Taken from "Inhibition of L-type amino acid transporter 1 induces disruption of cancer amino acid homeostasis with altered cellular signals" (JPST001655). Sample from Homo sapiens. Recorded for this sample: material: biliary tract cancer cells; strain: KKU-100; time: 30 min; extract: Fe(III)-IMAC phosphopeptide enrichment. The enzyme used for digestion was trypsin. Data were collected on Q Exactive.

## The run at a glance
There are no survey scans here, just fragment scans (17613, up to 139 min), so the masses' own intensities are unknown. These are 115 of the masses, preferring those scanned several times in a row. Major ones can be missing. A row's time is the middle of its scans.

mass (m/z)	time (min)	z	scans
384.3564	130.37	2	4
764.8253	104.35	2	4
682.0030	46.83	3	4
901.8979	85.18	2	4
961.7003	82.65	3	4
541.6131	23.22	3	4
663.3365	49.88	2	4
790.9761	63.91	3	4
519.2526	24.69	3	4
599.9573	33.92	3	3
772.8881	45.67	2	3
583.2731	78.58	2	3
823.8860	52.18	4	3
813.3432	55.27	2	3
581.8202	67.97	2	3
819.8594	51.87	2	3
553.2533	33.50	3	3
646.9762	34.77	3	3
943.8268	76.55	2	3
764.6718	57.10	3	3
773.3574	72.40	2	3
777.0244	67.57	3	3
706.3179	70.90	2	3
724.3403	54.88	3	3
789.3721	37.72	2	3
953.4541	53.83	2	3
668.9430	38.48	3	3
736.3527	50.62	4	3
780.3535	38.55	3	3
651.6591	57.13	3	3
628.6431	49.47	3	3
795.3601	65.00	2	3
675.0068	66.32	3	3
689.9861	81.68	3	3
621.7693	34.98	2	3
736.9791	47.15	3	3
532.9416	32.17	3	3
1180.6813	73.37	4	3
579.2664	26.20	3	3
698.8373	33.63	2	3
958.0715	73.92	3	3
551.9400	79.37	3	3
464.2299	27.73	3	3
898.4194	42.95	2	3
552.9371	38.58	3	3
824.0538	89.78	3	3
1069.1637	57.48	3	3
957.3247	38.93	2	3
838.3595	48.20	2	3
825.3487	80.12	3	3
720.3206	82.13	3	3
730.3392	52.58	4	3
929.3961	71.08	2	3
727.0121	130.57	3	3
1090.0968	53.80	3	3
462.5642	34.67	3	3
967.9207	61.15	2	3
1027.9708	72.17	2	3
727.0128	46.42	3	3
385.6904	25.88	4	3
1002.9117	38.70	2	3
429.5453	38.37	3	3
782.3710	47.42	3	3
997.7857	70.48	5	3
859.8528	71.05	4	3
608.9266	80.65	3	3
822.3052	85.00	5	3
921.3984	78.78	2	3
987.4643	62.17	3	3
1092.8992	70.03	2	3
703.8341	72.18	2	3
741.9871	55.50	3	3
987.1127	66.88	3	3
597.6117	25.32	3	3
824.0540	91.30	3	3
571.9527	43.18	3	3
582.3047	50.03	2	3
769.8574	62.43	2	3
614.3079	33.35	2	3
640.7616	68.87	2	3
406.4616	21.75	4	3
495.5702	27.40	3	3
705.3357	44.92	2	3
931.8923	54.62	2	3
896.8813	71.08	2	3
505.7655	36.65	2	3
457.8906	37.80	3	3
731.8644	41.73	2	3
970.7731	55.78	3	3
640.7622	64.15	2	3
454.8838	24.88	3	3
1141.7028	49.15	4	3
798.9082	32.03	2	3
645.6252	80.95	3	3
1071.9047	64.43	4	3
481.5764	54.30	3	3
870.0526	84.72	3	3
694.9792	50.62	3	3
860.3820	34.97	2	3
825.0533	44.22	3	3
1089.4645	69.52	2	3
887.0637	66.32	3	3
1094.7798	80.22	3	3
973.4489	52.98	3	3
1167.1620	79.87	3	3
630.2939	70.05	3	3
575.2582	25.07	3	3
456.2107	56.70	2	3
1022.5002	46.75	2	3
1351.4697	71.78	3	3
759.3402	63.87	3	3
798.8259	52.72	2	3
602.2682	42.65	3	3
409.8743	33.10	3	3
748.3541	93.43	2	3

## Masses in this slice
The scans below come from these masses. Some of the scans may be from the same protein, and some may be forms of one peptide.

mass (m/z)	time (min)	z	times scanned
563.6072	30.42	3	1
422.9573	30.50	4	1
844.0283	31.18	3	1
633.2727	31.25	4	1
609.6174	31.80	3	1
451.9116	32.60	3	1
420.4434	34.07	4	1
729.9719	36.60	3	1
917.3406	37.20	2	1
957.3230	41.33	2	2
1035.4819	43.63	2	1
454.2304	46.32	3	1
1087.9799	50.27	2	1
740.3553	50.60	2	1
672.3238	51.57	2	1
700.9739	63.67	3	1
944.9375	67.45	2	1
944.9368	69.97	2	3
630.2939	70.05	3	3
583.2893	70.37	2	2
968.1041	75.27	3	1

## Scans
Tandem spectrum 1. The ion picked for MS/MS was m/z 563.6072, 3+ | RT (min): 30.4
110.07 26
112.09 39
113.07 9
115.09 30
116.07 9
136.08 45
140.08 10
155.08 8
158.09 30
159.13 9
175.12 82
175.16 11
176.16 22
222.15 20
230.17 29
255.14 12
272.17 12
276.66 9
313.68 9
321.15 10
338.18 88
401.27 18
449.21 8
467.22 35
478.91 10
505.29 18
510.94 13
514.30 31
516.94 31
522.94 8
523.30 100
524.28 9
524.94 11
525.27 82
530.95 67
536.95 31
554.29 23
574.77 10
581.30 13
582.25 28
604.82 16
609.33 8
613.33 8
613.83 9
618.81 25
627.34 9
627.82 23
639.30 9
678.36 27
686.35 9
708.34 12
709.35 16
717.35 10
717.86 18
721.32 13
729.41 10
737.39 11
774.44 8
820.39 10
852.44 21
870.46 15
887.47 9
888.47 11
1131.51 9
Candidate: [+229.1629]-GRS[+79.9663]GGQVRDEYR (prob. 0.98)
Source protein: Nuclear cap-binding protein subunit 2 (NCBP2, P52298)
Fragment ions: 112.09 imm. R-NH3, 136.08 imm. Y, 158.09 y_1-NH3, 175.12 y_1, 222.15 b_2++, 230.17 whole tag, 313.68 b_5-H3PO4++, 321.15 y_2-NH3, 338.18 y_2, 449.21 y_3-H2O, 467.22 y_3, 505.29 b_8-H3PO4++, 530.95 parent-H3PO4+++, 574.77 y_10-H3PO4++, 582.25 y_4, 721.32 y_5-NH3, 820.39 y_6-NH3

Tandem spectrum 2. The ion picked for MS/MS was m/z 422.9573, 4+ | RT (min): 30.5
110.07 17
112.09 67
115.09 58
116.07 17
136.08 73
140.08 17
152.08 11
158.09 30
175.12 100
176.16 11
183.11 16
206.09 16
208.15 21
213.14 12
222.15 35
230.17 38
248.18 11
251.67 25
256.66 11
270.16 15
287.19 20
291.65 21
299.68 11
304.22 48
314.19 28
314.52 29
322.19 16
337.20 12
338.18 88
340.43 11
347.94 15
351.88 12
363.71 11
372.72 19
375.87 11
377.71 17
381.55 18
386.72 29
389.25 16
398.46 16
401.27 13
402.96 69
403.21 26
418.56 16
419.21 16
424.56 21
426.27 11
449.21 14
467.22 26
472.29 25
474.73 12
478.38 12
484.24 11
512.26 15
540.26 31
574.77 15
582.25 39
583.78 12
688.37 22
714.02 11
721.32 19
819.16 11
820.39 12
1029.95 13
The same neutral mass as scan 1, in a different charge state and at about the same time. The peaks in common include scan 1's b_2++, y_1, y_2, y_3 and y_4.
Candidate: [+229.1629]-GRS[+79.9663]GGQVRDEYR (prob. 0.99)
Source protein: Nuclear cap-binding protein subunit 2 (NCBP2, P52298)
Fragment ions: 112.09 imm. R-NH3, 136.08 imm. Y, 158.09 y_1-NH3, 175.12 y_1, 222.15 b_2++, 230.17 whole tag, 256.66 b_3-H3PO4++, 287.19 b_1, 338.18 y_2, 377.71 b_6-H3PO4++, 398.46 parent-H3PO4++++, 419.21 y_6++, 426.27 b_2-NH3, 449.21 y_3-H2O, 467.22 y_3, 474.73 y_7-NH3++, 540.26 y_9++, 574.77 y_10-H3PO4++, 582.25 y_4, 721.32 y_5-NH3, 820.39 y_6-NH3

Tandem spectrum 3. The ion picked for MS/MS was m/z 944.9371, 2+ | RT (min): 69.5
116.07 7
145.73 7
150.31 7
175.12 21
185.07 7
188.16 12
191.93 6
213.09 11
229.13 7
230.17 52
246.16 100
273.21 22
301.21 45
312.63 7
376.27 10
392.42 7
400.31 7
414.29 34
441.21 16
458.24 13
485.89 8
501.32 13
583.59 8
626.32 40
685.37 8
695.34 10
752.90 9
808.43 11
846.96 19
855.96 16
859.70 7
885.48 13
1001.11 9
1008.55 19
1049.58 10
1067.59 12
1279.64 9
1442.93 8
Candidate: [+229.1629]-ALSS[+79.9663]DSILS[+79.9663]PAPDAR (prob. 0.95)
Source protein: Mitotic interactor and substrate of PLK1 (MISP, Q8IVT2)
Fragment ions: 175.12 y_1, 213.09 internal-PD, 229.13 y_2-NH3, 230.17 whole tag, 246.16 y_2, 273.21 a_1, 301.21 b_1, 414.29 b_2, 441.21 y_4-NH3, 458.24 y_4, 501.32 b_3, 626.32 y_6, 685.37 b_5-H3PO4, 695.34 y_7-H3PO4, 808.43 y_8-H3PO4, 885.48 b_7-H3PO4, 1008.55 y_10-H3PO4

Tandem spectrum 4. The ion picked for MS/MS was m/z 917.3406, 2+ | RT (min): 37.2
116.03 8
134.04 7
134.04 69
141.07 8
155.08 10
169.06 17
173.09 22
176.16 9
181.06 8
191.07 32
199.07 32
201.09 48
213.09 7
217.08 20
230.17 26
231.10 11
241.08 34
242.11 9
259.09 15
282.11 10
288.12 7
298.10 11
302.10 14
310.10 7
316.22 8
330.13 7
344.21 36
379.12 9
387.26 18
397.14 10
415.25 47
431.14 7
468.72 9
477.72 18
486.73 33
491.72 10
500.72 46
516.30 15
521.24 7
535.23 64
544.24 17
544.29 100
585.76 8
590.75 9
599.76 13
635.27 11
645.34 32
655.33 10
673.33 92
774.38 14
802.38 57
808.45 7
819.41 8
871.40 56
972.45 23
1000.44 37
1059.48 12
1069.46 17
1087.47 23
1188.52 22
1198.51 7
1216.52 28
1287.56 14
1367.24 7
Candidate: [+229.1629]-NAEEES[+79.9663]ESEAEEGD (prob. 0.99)
Source protein: eIF5-mimic protein 2 (BZW1, Q7L1Q6)
Fragment ions: 116.03 y_1-H2O, 134.04 y_1, 173.09 internal-AE-CO, 191.07 y_2, 199.07 internal-ES-H2O, 201.09 internal-AE, 217.08 internal-ES, 230.17 whole tag, 231.10 internal-EE-CO, 241.08 internal-EE-H2O, 259.09 internal-EE, 288.12 internal-SEA, 302.10 y_3-H2O, 316.22 a_1, 330.13 internal-AEE, 344.21 b_1, 387.26 a_2, 415.25 b_2, 431.14 y_4-H2O, 516.30 a_3, 544.29 b_3, 645.34 a_4, 655.33 b_4-H2O, 673.33 b_4, 774.38 a_5, 802.38 b_5, 871.40 b_6-H3PO4, 1000.44 b_7-H3PO4, 1087.47 b_8-H3PO4, 1216.52 b_9-H3PO4, 1287.56 b_10-H3PO4

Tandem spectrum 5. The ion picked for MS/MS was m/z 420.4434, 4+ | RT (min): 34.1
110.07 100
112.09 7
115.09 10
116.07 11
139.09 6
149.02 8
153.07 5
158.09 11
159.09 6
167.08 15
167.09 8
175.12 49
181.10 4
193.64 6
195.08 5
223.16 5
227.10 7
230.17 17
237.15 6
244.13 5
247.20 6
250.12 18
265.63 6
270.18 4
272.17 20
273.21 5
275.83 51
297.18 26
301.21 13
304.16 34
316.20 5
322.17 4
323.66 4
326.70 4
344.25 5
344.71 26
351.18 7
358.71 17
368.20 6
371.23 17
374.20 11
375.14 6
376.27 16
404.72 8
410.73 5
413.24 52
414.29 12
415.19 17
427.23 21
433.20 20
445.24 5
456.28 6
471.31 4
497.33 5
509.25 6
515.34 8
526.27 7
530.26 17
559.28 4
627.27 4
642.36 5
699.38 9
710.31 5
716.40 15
Candidate: [+229.1629]-RSWGHES[+79.9663]PEER (prob. 0.99)
Source protein: G patch domain-containing protein 8 (GPATCH8, Q9UKJ3)
Fragment ions: 110.07 imm. H, 112.09 imm. R-NH3, 158.09 y_1-NH3, 159.09 imm. W, 175.12 y_1, 193.64 b_1++, 227.10 internal-PE, 230.17 whole tag, 237.15 b_2++, 265.63 y_4++, 304.16 y_2, 358.71 b_4++, 415.19 y_3-H2O, 427.23 b_5++, 433.20 y_3, 456.28 b_2-NH3, 526.27 b_7-H3PO4++, 530.26 y_4, 642.36 b_3-NH3, 699.38 b_4-NH3, 716.40 b_4

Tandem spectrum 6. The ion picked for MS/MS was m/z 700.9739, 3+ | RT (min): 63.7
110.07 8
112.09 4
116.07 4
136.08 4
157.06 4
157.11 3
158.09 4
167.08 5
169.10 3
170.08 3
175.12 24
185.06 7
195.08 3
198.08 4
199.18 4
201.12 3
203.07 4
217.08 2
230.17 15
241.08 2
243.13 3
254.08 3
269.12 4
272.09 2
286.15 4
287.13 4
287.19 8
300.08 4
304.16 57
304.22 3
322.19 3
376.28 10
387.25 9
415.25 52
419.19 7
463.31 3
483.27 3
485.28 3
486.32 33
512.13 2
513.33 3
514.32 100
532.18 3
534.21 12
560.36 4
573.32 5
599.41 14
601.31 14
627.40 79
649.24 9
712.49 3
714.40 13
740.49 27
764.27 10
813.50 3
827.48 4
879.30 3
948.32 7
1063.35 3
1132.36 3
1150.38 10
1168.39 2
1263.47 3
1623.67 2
Candidate: [+229.1629]-GQVIIISDS[+79.9663]DDDDDER (prob. 0.85)
Source protein: Probable helicase senataxin (SETX, Q7Z333)
Fragment ions: 112.09 imm. R-NH3, 157.11 y_1-H2O, 158.09 y_1-NH3, 175.12 y_1, 185.06 internal-SD-H2O, 201.12 internal-IS, 203.07 internal-SD, 230.17 whole tag, 286.15 y_2-H2O, 287.13 y_2-NH3, 287.19 b_1, 304.16 y_2, 387.25 a_2, 415.25 b_2, 419.19 y_3, 486.32 a_3, 514.32 b_3, 532.18 y_9-H3PO4++, 534.21 y_4, 599.41 a_4, 627.40 b_4, 649.24 y_5, 712.49 a_5, 740.49 b_5, 764.27 y_6, 879.30 y_7, 948.32 y_8-H3PO4, 1063.35 y_9-H3PO4, 1150.38 y_10-H3PO4, 1263.47 y_11-H3PO4

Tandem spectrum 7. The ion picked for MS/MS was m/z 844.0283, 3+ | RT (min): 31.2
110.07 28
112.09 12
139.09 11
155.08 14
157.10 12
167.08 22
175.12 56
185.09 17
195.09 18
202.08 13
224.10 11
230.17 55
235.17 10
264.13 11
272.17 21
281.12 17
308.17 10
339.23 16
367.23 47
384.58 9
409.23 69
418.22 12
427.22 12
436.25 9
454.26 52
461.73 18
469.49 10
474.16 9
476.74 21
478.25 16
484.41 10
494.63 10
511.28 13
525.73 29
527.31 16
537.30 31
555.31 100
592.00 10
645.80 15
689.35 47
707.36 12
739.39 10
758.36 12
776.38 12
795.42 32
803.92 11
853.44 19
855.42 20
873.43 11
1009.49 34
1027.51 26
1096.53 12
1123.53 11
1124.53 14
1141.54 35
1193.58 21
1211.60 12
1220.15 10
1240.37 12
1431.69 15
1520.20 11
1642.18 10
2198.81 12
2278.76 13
Candidate: [+229.1629]-HSTPSNS[+79.9663]SNPSGPPSPNS[+79.9663]PHR (prob. 0.60); [+229.1629]-HSTPSNSSNPS[+79.9663]GPPSPNS[+79.9663]PHR (prob. 0.30)
These differ only in where the modification sits.
Source protein: Serine/threonine-protein kinase MRCK beta (CDC42BPB, Q9Y5S2)
Fragment ions (best match): 110.07 imm. H, 112.09 imm. R-NH3, 155.08 internal-GP, 157.10 internal-PS-CO, 167.08 internal-PS-H2O, 175.12 y_1, 185.09 internal-PS, 202.08 internal-SN, 230.17 whole tag, 339.23 a_1, 367.23 b_1, 409.23 y_3, 418.22 b_6-H2O++, 427.22 b_6++, 436.25 b_2-H2O, 454.26 b_2, 461.73 b_7-H3PO4++, 478.25 y_4-H3PO4, 525.73 y_9-H2O++, 527.31 a_3, 537.30 b_3-H2O, 555.31 b_3, 689.35 y_6-H3PO4, 739.39 b_5, 776.38 y_7-H3PO4, 853.44 b_6, 873.43 y_8-H3PO4, 1009.49 b_8-H3PO4, 1027.51 y_10-H3PO4, 1123.53 b_9-H3PO4, 1124.53 b_9-H3PO4 isotope

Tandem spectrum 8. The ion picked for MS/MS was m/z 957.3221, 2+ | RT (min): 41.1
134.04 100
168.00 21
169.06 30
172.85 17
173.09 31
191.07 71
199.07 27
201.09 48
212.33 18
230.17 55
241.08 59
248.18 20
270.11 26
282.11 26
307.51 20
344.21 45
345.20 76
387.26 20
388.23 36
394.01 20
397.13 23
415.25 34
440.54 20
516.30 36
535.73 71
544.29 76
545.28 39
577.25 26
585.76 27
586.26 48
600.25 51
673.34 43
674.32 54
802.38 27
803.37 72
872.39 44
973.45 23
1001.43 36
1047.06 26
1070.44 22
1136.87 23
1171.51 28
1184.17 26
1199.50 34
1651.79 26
Against scan 4, this peptide measures about 79.96 Da heavier. Shared peaks include scan 4's b_1, b_2, b_3, b_4, b_5, y_1 and y_2.
Candidate: [+229.1629]-NAEEES[+79.9663]ES[+79.9663]EAEEGD (prob. 0.99)
Source protein: eIF5-mimic protein 2 (BZW1, Q7L1Q6)
Fragment ions: 134.04 y_1, 191.07 y_2, 230.17 whole tag, 344.21 b_1, 387.26 a_2, 415.25 b_2, 516.30 a_3, 544.29 b_3, 673.34 b_4, 802.38 b_5

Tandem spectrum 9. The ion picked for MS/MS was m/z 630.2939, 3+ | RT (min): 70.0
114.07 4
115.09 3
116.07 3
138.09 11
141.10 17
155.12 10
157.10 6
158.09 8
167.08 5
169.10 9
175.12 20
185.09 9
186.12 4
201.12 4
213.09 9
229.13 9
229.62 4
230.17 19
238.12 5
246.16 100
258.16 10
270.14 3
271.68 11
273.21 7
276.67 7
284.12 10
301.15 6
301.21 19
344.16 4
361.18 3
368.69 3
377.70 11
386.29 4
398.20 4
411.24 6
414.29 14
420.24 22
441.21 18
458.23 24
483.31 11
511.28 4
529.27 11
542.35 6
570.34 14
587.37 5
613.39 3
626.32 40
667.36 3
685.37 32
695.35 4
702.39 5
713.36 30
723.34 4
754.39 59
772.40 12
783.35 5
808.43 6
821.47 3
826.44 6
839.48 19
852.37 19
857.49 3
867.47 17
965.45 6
Same neutral mass as scan 3, in a different charge state. A modification may sit on another residue here, which would move the fragments between the two sites. Recurring here: scan 3's b_1, b_2, y_1, y_2, y_4 and y_6.
Candidate: [+229.1629]-ALS[+79.9663]SDS[+79.9663]ILSPAPDAR (prob. 0.70); [+229.1629]-ALSS[+79.9663]DS[+79.9663]ILSPAPDAR (prob. 0.25)
These differ only in where the modification sits.
Source protein: Mitotic interactor and substrate of PLK1 (MISP, Q8IVT2)
Fragment ions (best match): 141.10 internal-PA-CO, 157.10 internal-SP-CO, 158.09 y_1-NH3, 167.08 internal-SP-H2O, 169.10 internal-PA, 175.12 y_1, 185.09 internal-SP, 201.12 internal-LS, 213.09 internal-PD, 229.13 y_2-NH3, 229.62 y_4++, 230.17 whole tag, 246.16 y_2, 273.21 a_1, 284.12 internal-APD, 301.21 b_1, 344.16 y_3-NH3, 361.18 y_3, 386.29 a_2, 414.29 b_2, 441.21 y_4-NH3, 458.23 y_4, 483.31 b_3-H3PO4, 529.27 y_5, 570.34 b_4-H3PO4, 626.32 y_6, 685.37 b_5-H3PO4, 695.35 y_7-H2O, 713.36 y_7, 783.35 b_5, 808.43 y_8-H2O, 826.44 y_8, 852.37 b_6-H3PO4, 965.45 b_7-H3PO4

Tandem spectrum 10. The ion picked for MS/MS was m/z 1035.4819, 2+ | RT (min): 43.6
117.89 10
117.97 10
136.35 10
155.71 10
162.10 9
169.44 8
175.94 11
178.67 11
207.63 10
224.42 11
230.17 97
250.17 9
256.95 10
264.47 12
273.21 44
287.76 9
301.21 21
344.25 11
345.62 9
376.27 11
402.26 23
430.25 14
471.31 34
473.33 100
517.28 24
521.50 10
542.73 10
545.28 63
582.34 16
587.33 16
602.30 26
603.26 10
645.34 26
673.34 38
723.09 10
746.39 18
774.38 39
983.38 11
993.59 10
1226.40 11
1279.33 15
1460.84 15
Candidate: [+229.1629]-ASEQMDGDNTT[+79.9663]HPK[+229.1629] at M+1 (prob. 0.20); [+229.1629]-ASEQMDGDNT[+79.9663]THPK[+229.1629] at M+1 (prob. 0.20)
These differ only in where the modification sits.
Source protein: G patch domain-containing protein 8 (GPATCH8, Q9UKJ3), if the peptide is right
Fragment ions (best match): 230.17 whole tag, 273.21 a_1, 301.21 b_1, 376.27 y_1, 473.33 y_2, 517.28 b_3, 645.34 b_4

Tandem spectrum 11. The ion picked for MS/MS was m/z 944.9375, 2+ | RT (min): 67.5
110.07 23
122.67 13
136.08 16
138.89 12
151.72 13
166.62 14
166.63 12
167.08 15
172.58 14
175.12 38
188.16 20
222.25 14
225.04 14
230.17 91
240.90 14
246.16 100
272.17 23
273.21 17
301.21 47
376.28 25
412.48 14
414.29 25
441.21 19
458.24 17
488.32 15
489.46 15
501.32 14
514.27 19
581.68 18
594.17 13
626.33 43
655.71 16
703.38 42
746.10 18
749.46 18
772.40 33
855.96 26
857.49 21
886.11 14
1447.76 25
Same precursor as scan 3, but 2 min earlier. A modification may sit on another residue here, which would move the fragments between the two sites. The peaks in common include scan 3's b_1, b_2, b_3, y_1, y_2, y_4 and y_6.
Candidate: [+229.1629]-ALSSDS[+79.9663]ILS[+79.9663]PAPDAR (prob. 0.98)
Source protein: Mitotic interactor and substrate of PLK1 (MISP, Q8IVT2)
Fragment ions: 175.12 y_1, 230.17 whole tag, 246.16 y_2, 273.21 a_1, 301.21 b_1, 414.29 b_2, 441.21 y_4-NH3, 458.24 y_4, 501.32 b_3, 626.33 y_6, 703.38 b_5, 772.40 b_6-H3PO4

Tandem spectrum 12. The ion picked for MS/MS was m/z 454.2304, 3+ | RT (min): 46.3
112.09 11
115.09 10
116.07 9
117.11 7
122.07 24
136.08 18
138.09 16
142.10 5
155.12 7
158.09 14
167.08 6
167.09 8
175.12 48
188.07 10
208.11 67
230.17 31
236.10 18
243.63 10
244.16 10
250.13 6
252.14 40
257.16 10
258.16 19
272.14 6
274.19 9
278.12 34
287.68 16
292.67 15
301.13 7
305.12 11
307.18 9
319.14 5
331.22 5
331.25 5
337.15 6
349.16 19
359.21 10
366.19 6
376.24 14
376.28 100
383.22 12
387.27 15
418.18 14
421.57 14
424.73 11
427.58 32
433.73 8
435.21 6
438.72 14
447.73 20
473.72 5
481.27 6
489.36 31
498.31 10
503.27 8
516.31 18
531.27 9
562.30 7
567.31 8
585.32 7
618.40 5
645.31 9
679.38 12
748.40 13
Candidate: [+229.1629]-ERS[+79.9663]YELVR (prob. 0.99)
Source protein: Lysine-specific demethylase 5B (KDM5B, Q9UGL1)
Fragment ions: 112.09 imm. R-NH3, 136.08 imm. Y, 158.09 y_1-NH3, 175.12 y_1, 230.17 whole tag, 257.16 y_2-NH3, 258.16 b_2++, 274.19 y_2, 292.67 b_3-H3PO4++, 331.22 a_1, 359.21 b_1, 387.27 y_3, 421.57 parent-H3PO4+++, 438.72 b_5-H3PO4++, 498.31 y_4-H2O, 516.31 y_4, 679.38 y_5, 748.40 y_6-H3PO4

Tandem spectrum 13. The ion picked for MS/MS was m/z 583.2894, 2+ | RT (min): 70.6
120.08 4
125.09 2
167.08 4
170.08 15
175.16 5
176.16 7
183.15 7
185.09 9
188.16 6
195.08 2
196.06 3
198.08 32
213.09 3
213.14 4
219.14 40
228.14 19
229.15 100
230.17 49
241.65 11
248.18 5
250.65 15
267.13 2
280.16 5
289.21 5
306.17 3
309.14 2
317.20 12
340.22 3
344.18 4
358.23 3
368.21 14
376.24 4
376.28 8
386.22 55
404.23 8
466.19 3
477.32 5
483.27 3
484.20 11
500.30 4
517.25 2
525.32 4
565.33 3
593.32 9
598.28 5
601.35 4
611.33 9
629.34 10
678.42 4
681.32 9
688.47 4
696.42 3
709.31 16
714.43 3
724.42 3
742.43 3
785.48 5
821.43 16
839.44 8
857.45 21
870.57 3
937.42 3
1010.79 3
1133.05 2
Candidate: [+229.1629]-SS[+79.9663]PQLDPL (prob. 0.99)
Source protein: Protein LSM14 homolog A (LSM14A, Q8ND56)
Fragment ions: 229.15 y_2, 230.17 whole tag, 289.21 a_1, 317.20 b_1, 344.18 y_3, 386.22 b_2-H3PO4, 466.19 b_2-H2O, 483.27 b_3-H3PO4, 484.20 b_2, 611.33 b_4-H3PO4, 681.32 a_4, 709.31 b_4, 724.42 b_5-H3PO4, 839.44 b_6-H3PO4, 937.42 b_6

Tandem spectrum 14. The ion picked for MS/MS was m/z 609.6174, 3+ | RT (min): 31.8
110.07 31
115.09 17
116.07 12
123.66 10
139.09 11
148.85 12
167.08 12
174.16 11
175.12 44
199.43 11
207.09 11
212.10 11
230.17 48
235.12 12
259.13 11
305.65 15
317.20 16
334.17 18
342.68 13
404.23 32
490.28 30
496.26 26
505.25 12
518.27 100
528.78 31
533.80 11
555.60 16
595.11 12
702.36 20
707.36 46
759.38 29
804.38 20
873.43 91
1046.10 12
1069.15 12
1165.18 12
Candidate: [+229.1629]-SSNPSGPPS[+79.9663]PNSPHR (prob. 0.99)
Source protein: Serine/threonine-protein kinase MRCK beta (CDC42BPB, Q9Y5S2)
Fragment ions: 110.07 imm. H, 175.12 y_1, 212.10 internal-NP, 230.17 whole tag, 235.12 internal-PH, 317.20 b_1, 404.23 b_2, 490.28 a_3, 496.26 y_4, 518.27 b_3, 702.36 b_5, 707.36 y_6, 759.38 b_6, 873.43 y_8-H3PO4

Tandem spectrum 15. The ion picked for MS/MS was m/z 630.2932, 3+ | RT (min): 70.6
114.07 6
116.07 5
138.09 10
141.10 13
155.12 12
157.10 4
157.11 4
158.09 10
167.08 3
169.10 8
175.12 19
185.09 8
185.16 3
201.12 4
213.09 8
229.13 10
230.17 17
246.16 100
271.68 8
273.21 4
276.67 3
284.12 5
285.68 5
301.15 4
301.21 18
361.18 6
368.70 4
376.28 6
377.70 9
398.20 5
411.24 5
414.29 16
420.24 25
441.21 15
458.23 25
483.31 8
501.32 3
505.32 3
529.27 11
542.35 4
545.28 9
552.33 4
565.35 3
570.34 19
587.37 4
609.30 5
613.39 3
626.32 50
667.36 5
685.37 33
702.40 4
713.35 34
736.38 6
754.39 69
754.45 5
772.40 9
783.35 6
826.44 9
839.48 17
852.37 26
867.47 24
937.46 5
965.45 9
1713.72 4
The same neutral mass as scan 3, in a different charge state. A modification may sit on another residue here, which would move the fragments between the two sites. Recurring here: scan 3's b_1, b_2, b_3, y_1, y_2, y_4 and y_6.
Candidate: [+229.1629]-ALSS[+79.9663]DS[+79.9663]ILSPAPDAR (prob. 0.85); [+229.1629]-ALS[+79.9663]SDS[+79.9663]ILSPAPDAR (prob. 0.10)
These differ only in where the modification sits.
Source protein: Mitotic interactor and substrate of PLK1 (MISP, Q8IVT2)
Fragment ions (best match): 141.10 internal-PA-CO, 157.10 internal-SP-CO, 157.11 y_1-H2O, 158.09 y_1-NH3, 167.08 internal-SP-H2O, 169.10 internal-PA, 175.12 y_1, 185.09 internal-SP, 201.12 internal-LS, 213.09 internal-PD, 229.13 y_2-NH3, 230.17 whole tag, 246.16 y_2, 273.21 a_1, 284.12 internal-APD, 301.21 b_1, 361.18 y_3, 414.29 b_2, 441.21 y_4-NH3, 458.23 y_4, 483.31 b_3-H2O, 501.32 b_3, 529.27 y_5, 570.34 b_4-H3PO4, 609.30 y_6-NH3, 626.32 y_6, 685.37 b_5-H3PO4, 713.35 y_7, 783.35 b_5, 826.44 y_8, 852.37 b_6-H3PO4, 965.45 b_7-H3PO4

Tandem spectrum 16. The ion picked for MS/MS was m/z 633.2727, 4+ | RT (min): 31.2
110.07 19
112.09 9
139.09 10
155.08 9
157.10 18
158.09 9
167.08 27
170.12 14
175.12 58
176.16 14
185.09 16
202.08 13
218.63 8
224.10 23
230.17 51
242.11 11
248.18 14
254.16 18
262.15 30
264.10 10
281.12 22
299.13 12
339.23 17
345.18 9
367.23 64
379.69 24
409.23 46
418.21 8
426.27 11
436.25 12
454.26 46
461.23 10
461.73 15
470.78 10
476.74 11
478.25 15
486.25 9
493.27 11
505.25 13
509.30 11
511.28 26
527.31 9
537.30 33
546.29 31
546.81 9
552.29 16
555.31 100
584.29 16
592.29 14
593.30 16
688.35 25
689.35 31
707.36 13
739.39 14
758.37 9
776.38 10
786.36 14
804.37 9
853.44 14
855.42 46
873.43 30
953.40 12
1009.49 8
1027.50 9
Candidate: [+229.1629]-HSTPSNS[+79.9663]SNPSGPPSPNS[+79.9663]PHR (prob. 0.80); [+229.1629]-HSTPSNSS[+79.9663]NPSGPPSPNS[+79.9663]PHR (prob. 0.10)
These differ only in where the modification sits.
Source protein: Serine/threonine-protein kinase MRCK beta (CDC42BPB, Q9Y5S2)
Fragment ions (best match): 110.07 imm. H, 112.09 imm. R-NH3, 155.08 internal-GP, 157.10 internal-PS-CO, 158.09 y_1-NH3, 167.08 internal-PS-H2O, 175.12 y_1, 185.09 internal-PS, 202.08 internal-SN, 218.63 b_2-H2O++, 224.10 internal-PSG-H2O, 230.17 whole tag, 242.11 internal-PSG, 281.12 internal-PSN-H2O, 299.13 internal-PSN, 339.23 a_1, 345.18 y_6-H3PO4++, 367.23 b_1, 409.23 y_3, 418.21 b_6-H2O++, 426.27 a_2, 436.25 b_2-H2O, 454.26 b_2, 461.73 b_7-H3PO4++, 478.25 y_4-H3PO4, 505.25 b_8-H3PO4++, 527.31 a_3, 537.30 b_3-H2O, 555.31 b_3, 592.29 y_5-H3PO4, 689.35 y_6-H3PO4, 739.39 b_5, 776.38 y_7-H3PO4, 853.44 b_6, 873.43 y_8-H3PO4, 953.40 y_8-H2O, 1009.49 b_8-H3PO4, 1027.50 y_10-H3PO4

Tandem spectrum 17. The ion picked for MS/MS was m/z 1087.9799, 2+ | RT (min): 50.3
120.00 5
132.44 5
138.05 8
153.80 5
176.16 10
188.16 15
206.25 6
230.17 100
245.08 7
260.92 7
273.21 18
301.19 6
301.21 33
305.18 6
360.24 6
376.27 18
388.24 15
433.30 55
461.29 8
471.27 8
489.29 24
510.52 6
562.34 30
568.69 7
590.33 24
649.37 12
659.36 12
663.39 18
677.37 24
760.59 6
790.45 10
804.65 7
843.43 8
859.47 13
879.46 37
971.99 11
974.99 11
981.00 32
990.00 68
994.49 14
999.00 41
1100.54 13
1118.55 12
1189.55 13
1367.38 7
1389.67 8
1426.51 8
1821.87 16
Candidate: [+229.1629]-ASTTSLS[+79.9663]GS[+79.9663]DSETEGK[+229.1629] (prob. 0.98)
Source protein: Cap-specific mRNA (nucleoside-2'-O-)-methyltransferase 1 (CMTR1, Q8N1G2)
Fragment ions: 230.17 whole tag, 273.21 a_1, 301.21 b_1, 360.24 a_2, 376.27 y_1, 388.24 b_2, 433.30 y_2, 461.29 a_3, 471.27 b_3-H2O, 489.29 b_3, 562.34 y_3, 590.33 b_4, 649.37 a_5, 659.36 b_5-H2O, 663.39 y_4, 677.37 b_5, 790.45 b_6, 859.47 b_7-H3PO4, 879.46 y_6, 994.49 y_7

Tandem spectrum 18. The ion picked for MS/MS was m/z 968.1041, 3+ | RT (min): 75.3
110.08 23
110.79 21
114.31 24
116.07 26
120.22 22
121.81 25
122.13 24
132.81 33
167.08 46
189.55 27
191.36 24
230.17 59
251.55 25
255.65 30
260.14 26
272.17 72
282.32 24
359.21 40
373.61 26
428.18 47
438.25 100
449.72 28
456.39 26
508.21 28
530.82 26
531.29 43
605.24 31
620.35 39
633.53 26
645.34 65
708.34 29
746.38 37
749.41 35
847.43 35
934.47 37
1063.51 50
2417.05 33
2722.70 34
Candidate: [+229.1629]-EATNTTSEPSAPSQDLLDLS[+79.9663]PS[+79.9663]PR (prob. 0.90)
Source protein: TOM1-like protein 1 (TOM1L1, O75674)
Fragment ions: 230.17 whole tag, 272.17 y_2, 359.21 b_1, 428.18 internal-PSQD, 438.25 y_4-H3PO4, 531.29 b_3, 605.24 y_5-H3PO4, 645.34 b_4, 746.38 b_5, 847.43 b_6, 934.47 b_7, 1063.51 b_8

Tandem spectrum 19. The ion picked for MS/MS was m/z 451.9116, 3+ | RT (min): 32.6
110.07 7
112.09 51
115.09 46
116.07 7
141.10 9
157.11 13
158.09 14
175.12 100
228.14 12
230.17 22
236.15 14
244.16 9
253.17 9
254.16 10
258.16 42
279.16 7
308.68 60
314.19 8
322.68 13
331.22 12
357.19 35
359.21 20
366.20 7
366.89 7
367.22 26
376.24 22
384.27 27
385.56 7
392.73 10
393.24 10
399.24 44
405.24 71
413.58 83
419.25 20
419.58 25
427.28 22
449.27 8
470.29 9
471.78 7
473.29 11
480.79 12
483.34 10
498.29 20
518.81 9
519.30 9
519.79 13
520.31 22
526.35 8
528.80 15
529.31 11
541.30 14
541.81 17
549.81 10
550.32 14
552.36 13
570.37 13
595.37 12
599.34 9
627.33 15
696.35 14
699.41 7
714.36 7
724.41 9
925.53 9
Candidate: [+229.1629]-ERES[+79.9663]VLRR (prob. 0.99)
Source protein: Mitotic interactor and substrate of PLK1 (MISP, Q8IVT2)
Fragment ions: 112.09 imm. R-NH3, 157.11 y_1-H2O, 158.09 y_1-NH3, 175.12 y_1, 230.17 whole tag, 258.16 b_2++, 314.19 y_2-NH3, 322.68 b_3++, 331.22 y_2, 357.19 b_4-H3PO4++, 359.21 b_1, 419.25 parent-H3PO4+++, 427.28 y_3-NH3, 449.27 y_7-H3PO4++, 498.29 b_2-NH3, 526.35 y_4-NH3, 627.33 b_3-NH3, 925.53 b_6-H3PO4

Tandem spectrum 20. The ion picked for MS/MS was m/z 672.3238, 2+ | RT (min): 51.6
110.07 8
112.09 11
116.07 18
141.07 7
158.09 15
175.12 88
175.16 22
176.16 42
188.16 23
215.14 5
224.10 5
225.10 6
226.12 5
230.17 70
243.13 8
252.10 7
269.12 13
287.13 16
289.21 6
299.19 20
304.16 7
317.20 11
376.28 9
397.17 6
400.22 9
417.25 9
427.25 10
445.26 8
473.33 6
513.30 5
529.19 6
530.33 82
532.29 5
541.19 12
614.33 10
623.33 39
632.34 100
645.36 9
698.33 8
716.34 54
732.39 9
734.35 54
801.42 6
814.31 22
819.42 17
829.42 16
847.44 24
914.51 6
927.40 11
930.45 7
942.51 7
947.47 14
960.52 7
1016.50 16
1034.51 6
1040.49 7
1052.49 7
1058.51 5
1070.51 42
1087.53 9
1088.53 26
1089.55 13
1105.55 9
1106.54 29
Candidate: [+229.1629]-S[+79.9663]QSSDLLER (prob. 0.98)
Source protein: Mitotic interactor and substrate of PLK1 (MISP, Q8IVT2)
Fragment ions: 112.09 imm. R-NH3, 158.09 y_1-NH3, 175.12 y_1, 230.17 whole tag, 287.13 y_2-NH3, 304.16 y_2, 397.17 b_1, 400.22 y_3-NH3, 417.25 y_3, 427.25 b_2-H3PO4, 513.30 y_4-NH3, 530.33 y_4, 623.33 parent-H3PO4++, 645.36 y_5, 716.34 b_5-H3PO4, 732.39 y_6, 814.31 b_5, 819.42 y_7, 829.42 b_6-H3PO4, 927.40 b_6, 930.45 y_8-NH3, 942.51 b_7-H3PO4, 947.47 y_8, 1040.49 b_7

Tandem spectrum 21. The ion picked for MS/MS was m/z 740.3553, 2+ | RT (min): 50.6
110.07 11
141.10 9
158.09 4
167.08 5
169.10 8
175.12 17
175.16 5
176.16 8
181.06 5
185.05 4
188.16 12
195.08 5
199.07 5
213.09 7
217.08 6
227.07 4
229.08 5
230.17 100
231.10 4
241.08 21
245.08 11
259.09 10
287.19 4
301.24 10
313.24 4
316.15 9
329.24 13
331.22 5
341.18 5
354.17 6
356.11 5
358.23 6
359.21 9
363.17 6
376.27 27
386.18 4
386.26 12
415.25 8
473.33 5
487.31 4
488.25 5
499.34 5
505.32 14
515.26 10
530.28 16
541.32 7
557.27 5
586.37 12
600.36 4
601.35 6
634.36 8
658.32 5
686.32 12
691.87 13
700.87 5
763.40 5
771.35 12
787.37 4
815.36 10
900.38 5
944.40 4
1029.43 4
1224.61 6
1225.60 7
Candidate: [+229.1629]-VGLSPDS[+79.9663]PAGDR (prob. 0.85)
Source protein: Caskin-2 (CASKIN2, Q8WXE0)
Fragment ions: 158.09 y_1-NH3, 175.12 y_1, 230.17 whole tag, 301.24 a_1, 329.24 b_1, 386.26 b_2, 499.34 b_3, 515.26 y_5, 586.37 b_4

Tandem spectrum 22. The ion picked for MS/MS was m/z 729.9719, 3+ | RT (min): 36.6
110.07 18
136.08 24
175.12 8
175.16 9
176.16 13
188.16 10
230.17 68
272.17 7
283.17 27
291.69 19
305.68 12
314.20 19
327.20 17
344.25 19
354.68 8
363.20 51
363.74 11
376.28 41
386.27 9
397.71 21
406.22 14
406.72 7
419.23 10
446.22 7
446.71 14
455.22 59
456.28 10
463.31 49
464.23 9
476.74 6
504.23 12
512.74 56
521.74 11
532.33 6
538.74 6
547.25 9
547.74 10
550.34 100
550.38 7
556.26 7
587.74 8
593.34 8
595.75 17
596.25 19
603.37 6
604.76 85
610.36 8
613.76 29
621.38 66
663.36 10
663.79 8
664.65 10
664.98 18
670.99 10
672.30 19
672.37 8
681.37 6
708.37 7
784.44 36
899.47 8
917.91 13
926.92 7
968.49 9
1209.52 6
Candidate: [+229.1629]-RSHDS[+79.9663]DDS[+79.9663]DYASSK[+229.1629] (prob. 0.95)
Source protein: G patch domain-containing protein 8 (GPATCH8, Q9UKJ3)
Fragment ions: 110.07 imm. H, 136.08 imm. Y, 230.17 whole tag, 305.68 b_3++, 354.68 b_4-NH3++, 363.20 b_4++, 376.28 y_1, 386.27 b_1, 397.71 b_5-H3PO4++, 455.22 b_6-H3PO4++, 456.28 b_2-NH3, 463.31 y_2, 512.74 b_7-H3PO4++, 532.33 y_3-H2O, 550.34 y_3, 593.34 b_3-NH3, 603.37 y_4-H2O, 610.36 b_3, 621.38 y_4, 708.37 b_4-NH3, 784.44 y_5, 899.47 y_6, 968.49 y_7-H3PO4

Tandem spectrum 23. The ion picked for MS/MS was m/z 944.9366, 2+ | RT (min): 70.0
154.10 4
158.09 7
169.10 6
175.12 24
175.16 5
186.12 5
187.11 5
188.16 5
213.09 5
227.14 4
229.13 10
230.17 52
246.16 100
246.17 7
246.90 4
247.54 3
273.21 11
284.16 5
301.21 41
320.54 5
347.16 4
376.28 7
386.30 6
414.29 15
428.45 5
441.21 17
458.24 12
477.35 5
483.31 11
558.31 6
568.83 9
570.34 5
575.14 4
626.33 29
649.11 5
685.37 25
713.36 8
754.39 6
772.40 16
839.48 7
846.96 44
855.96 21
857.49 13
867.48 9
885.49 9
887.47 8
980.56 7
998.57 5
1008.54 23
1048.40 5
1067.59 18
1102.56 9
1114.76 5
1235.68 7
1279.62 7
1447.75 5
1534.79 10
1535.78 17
Same neutral mass as scan 15, at another charge. A modification may sit on another residue here, which would move the fragments between the two sites. Recurring here: that scan's b_1, b_2, y_1, y_2, y_4 and y_6.
Candidate: [+229.1629]-ALS[+79.9663]SDSILS[+79.9663]PAPDAR (prob. 0.65); [+229.1629]-ALSS[+79.9663]DSILS[+79.9663]PAPDAR (prob. 0.35)
These differ only in where the modification sits.
Source protein: Mitotic interactor and substrate of PLK1 (MISP, Q8IVT2)
Fragment ions (best match): 158.09 y_1-NH3, 169.10 internal-PA, 175.12 y_1, 213.09 internal-PD, 229.13 y_2-NH3, 230.17 whole tag, 246.16 y_2, 273.21 a_1, 301.21 b_1, 386.30 a_2, 414.29 b_2, 441.21 y_4-NH3, 458.24 y_4, 483.31 b_3-H3PO4, 570.34 b_4-H3PO4, 626.33 y_6, 685.37 b_5-H3PO4, 772.40 b_6-H3PO4, 885.49 b_7-H3PO4, 998.57 b_8-H3PO4, 1008.54 y_10-H3PO4

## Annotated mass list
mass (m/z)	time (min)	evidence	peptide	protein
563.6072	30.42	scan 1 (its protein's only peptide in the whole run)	[+229.1629]-GRS[+79.9663]GGQVRDEYR	NCBP2 (rests on one peptide)
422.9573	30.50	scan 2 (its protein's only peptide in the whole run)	[+229.1629]-GRS[+79.9663]GGQVRDEYR	NCBP2 (rests on one peptide)
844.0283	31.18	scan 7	[+229.1629]-HSTPSNS[+79.9663]SNPSGPPSPNS[+79.9663]PHR (site uncertain)	CDC42BPB
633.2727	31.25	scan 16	[+229.1629]-HSTPSNS[+79.9663]SNPSGPPSPNS[+79.9663]PHR (site uncertain)	CDC42BPB
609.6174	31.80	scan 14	[+229.1629]-SSNPSGPPS[+79.9663]PNSPHR	CDC42BPB
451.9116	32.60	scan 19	[+229.1629]-ERES[+79.9663]VLRR	MISP
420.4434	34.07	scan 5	[+229.1629]-RSWGHES[+79.9663]PEER	GPATCH8
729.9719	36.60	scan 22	[+229.1629]-RSHDS[+79.9663]DDS[+79.9663]DYASSK[+229.1629]	GPATCH8
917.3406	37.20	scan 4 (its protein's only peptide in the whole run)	[+229.1629]-NAEEES[+79.9663]ESEAEEGD	BZW1 (rests on one peptide)
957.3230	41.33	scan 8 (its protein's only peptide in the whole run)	[+229.1629]-NAEEES[+79.9663]ES[+79.9663]EAEEGD	BZW1 (rests on one peptide)
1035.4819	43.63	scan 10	[+229.1629]-ASEQMDGDNTT[+79.9663]HPK[+229.1629] at M+1 (only a guess)	GPATCH8, if the peptide is right
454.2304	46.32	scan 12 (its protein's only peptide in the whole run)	[+229.1629]-ERS[+79.9663]YELVR	KDM5B (rests on one peptide)
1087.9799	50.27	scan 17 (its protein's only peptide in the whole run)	[+229.1629]-ASTTSLS[+79.9663]GS[+79.9663]DSETEGK[+229.1629]	CMTR1 (rests on one peptide)
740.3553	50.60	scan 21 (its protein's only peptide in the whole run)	[+229.1629]-VGLSPDS[+79.9663]PAGDR	CASKIN2 (rests on one peptide)
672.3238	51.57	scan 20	[+229.1629]-S[+79.9663]QSSDLLER	MISP
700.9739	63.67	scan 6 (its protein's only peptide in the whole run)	[+229.1629]-GQVIIISDS[+79.9663]DDDDDER	SETX (rests on one peptide)
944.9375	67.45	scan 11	[+229.1629]-ALSSDS[+79.9663]ILS[+79.9663]PAPDAR	MISP
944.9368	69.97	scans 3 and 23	[+229.1629]-ALSS[+79.9663]DSILS[+79.9663]PAPDAR	MISP
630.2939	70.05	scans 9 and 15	[+229.1629]-ALSS[+79.9663]DS[+79.9663]ILSPAPDAR (site uncertain)	MISP
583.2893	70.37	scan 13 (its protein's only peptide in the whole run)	[+229.1629]-SS[+79.9663]PQLDPL	LSM14A (rests on one peptide)
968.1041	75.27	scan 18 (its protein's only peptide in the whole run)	[+229.1629]-EATNTTSEPSAPSQDLLDLS[+79.9663]PS[+79.9663]PR	TOM1L1 (rests on one peptide)

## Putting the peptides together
- Scans 3, 9, 11, 15, 19, 20 and 23: 3 peptides of Mitotic interactor and substrate of PLK1 (MISP, Q8IVT2). These scans cover residues 392-406 and 541-557 of its 679 residues.
- Scans 5 and 22: 2 peptides of G patch domain-containing protein 8 (GPATCH8, Q9UKJ3). These scans cover residues 907-920 and 1008-1018 of its 1502 residues. Scan 10 may belong here too.
- Scans 7, 14 and 16: 2 peptides of Serine/threonine-protein kinase MRCK beta (CDC42BPB, Q9Y5S2). These scans cover residues 1676-1696 of its 1711 residues.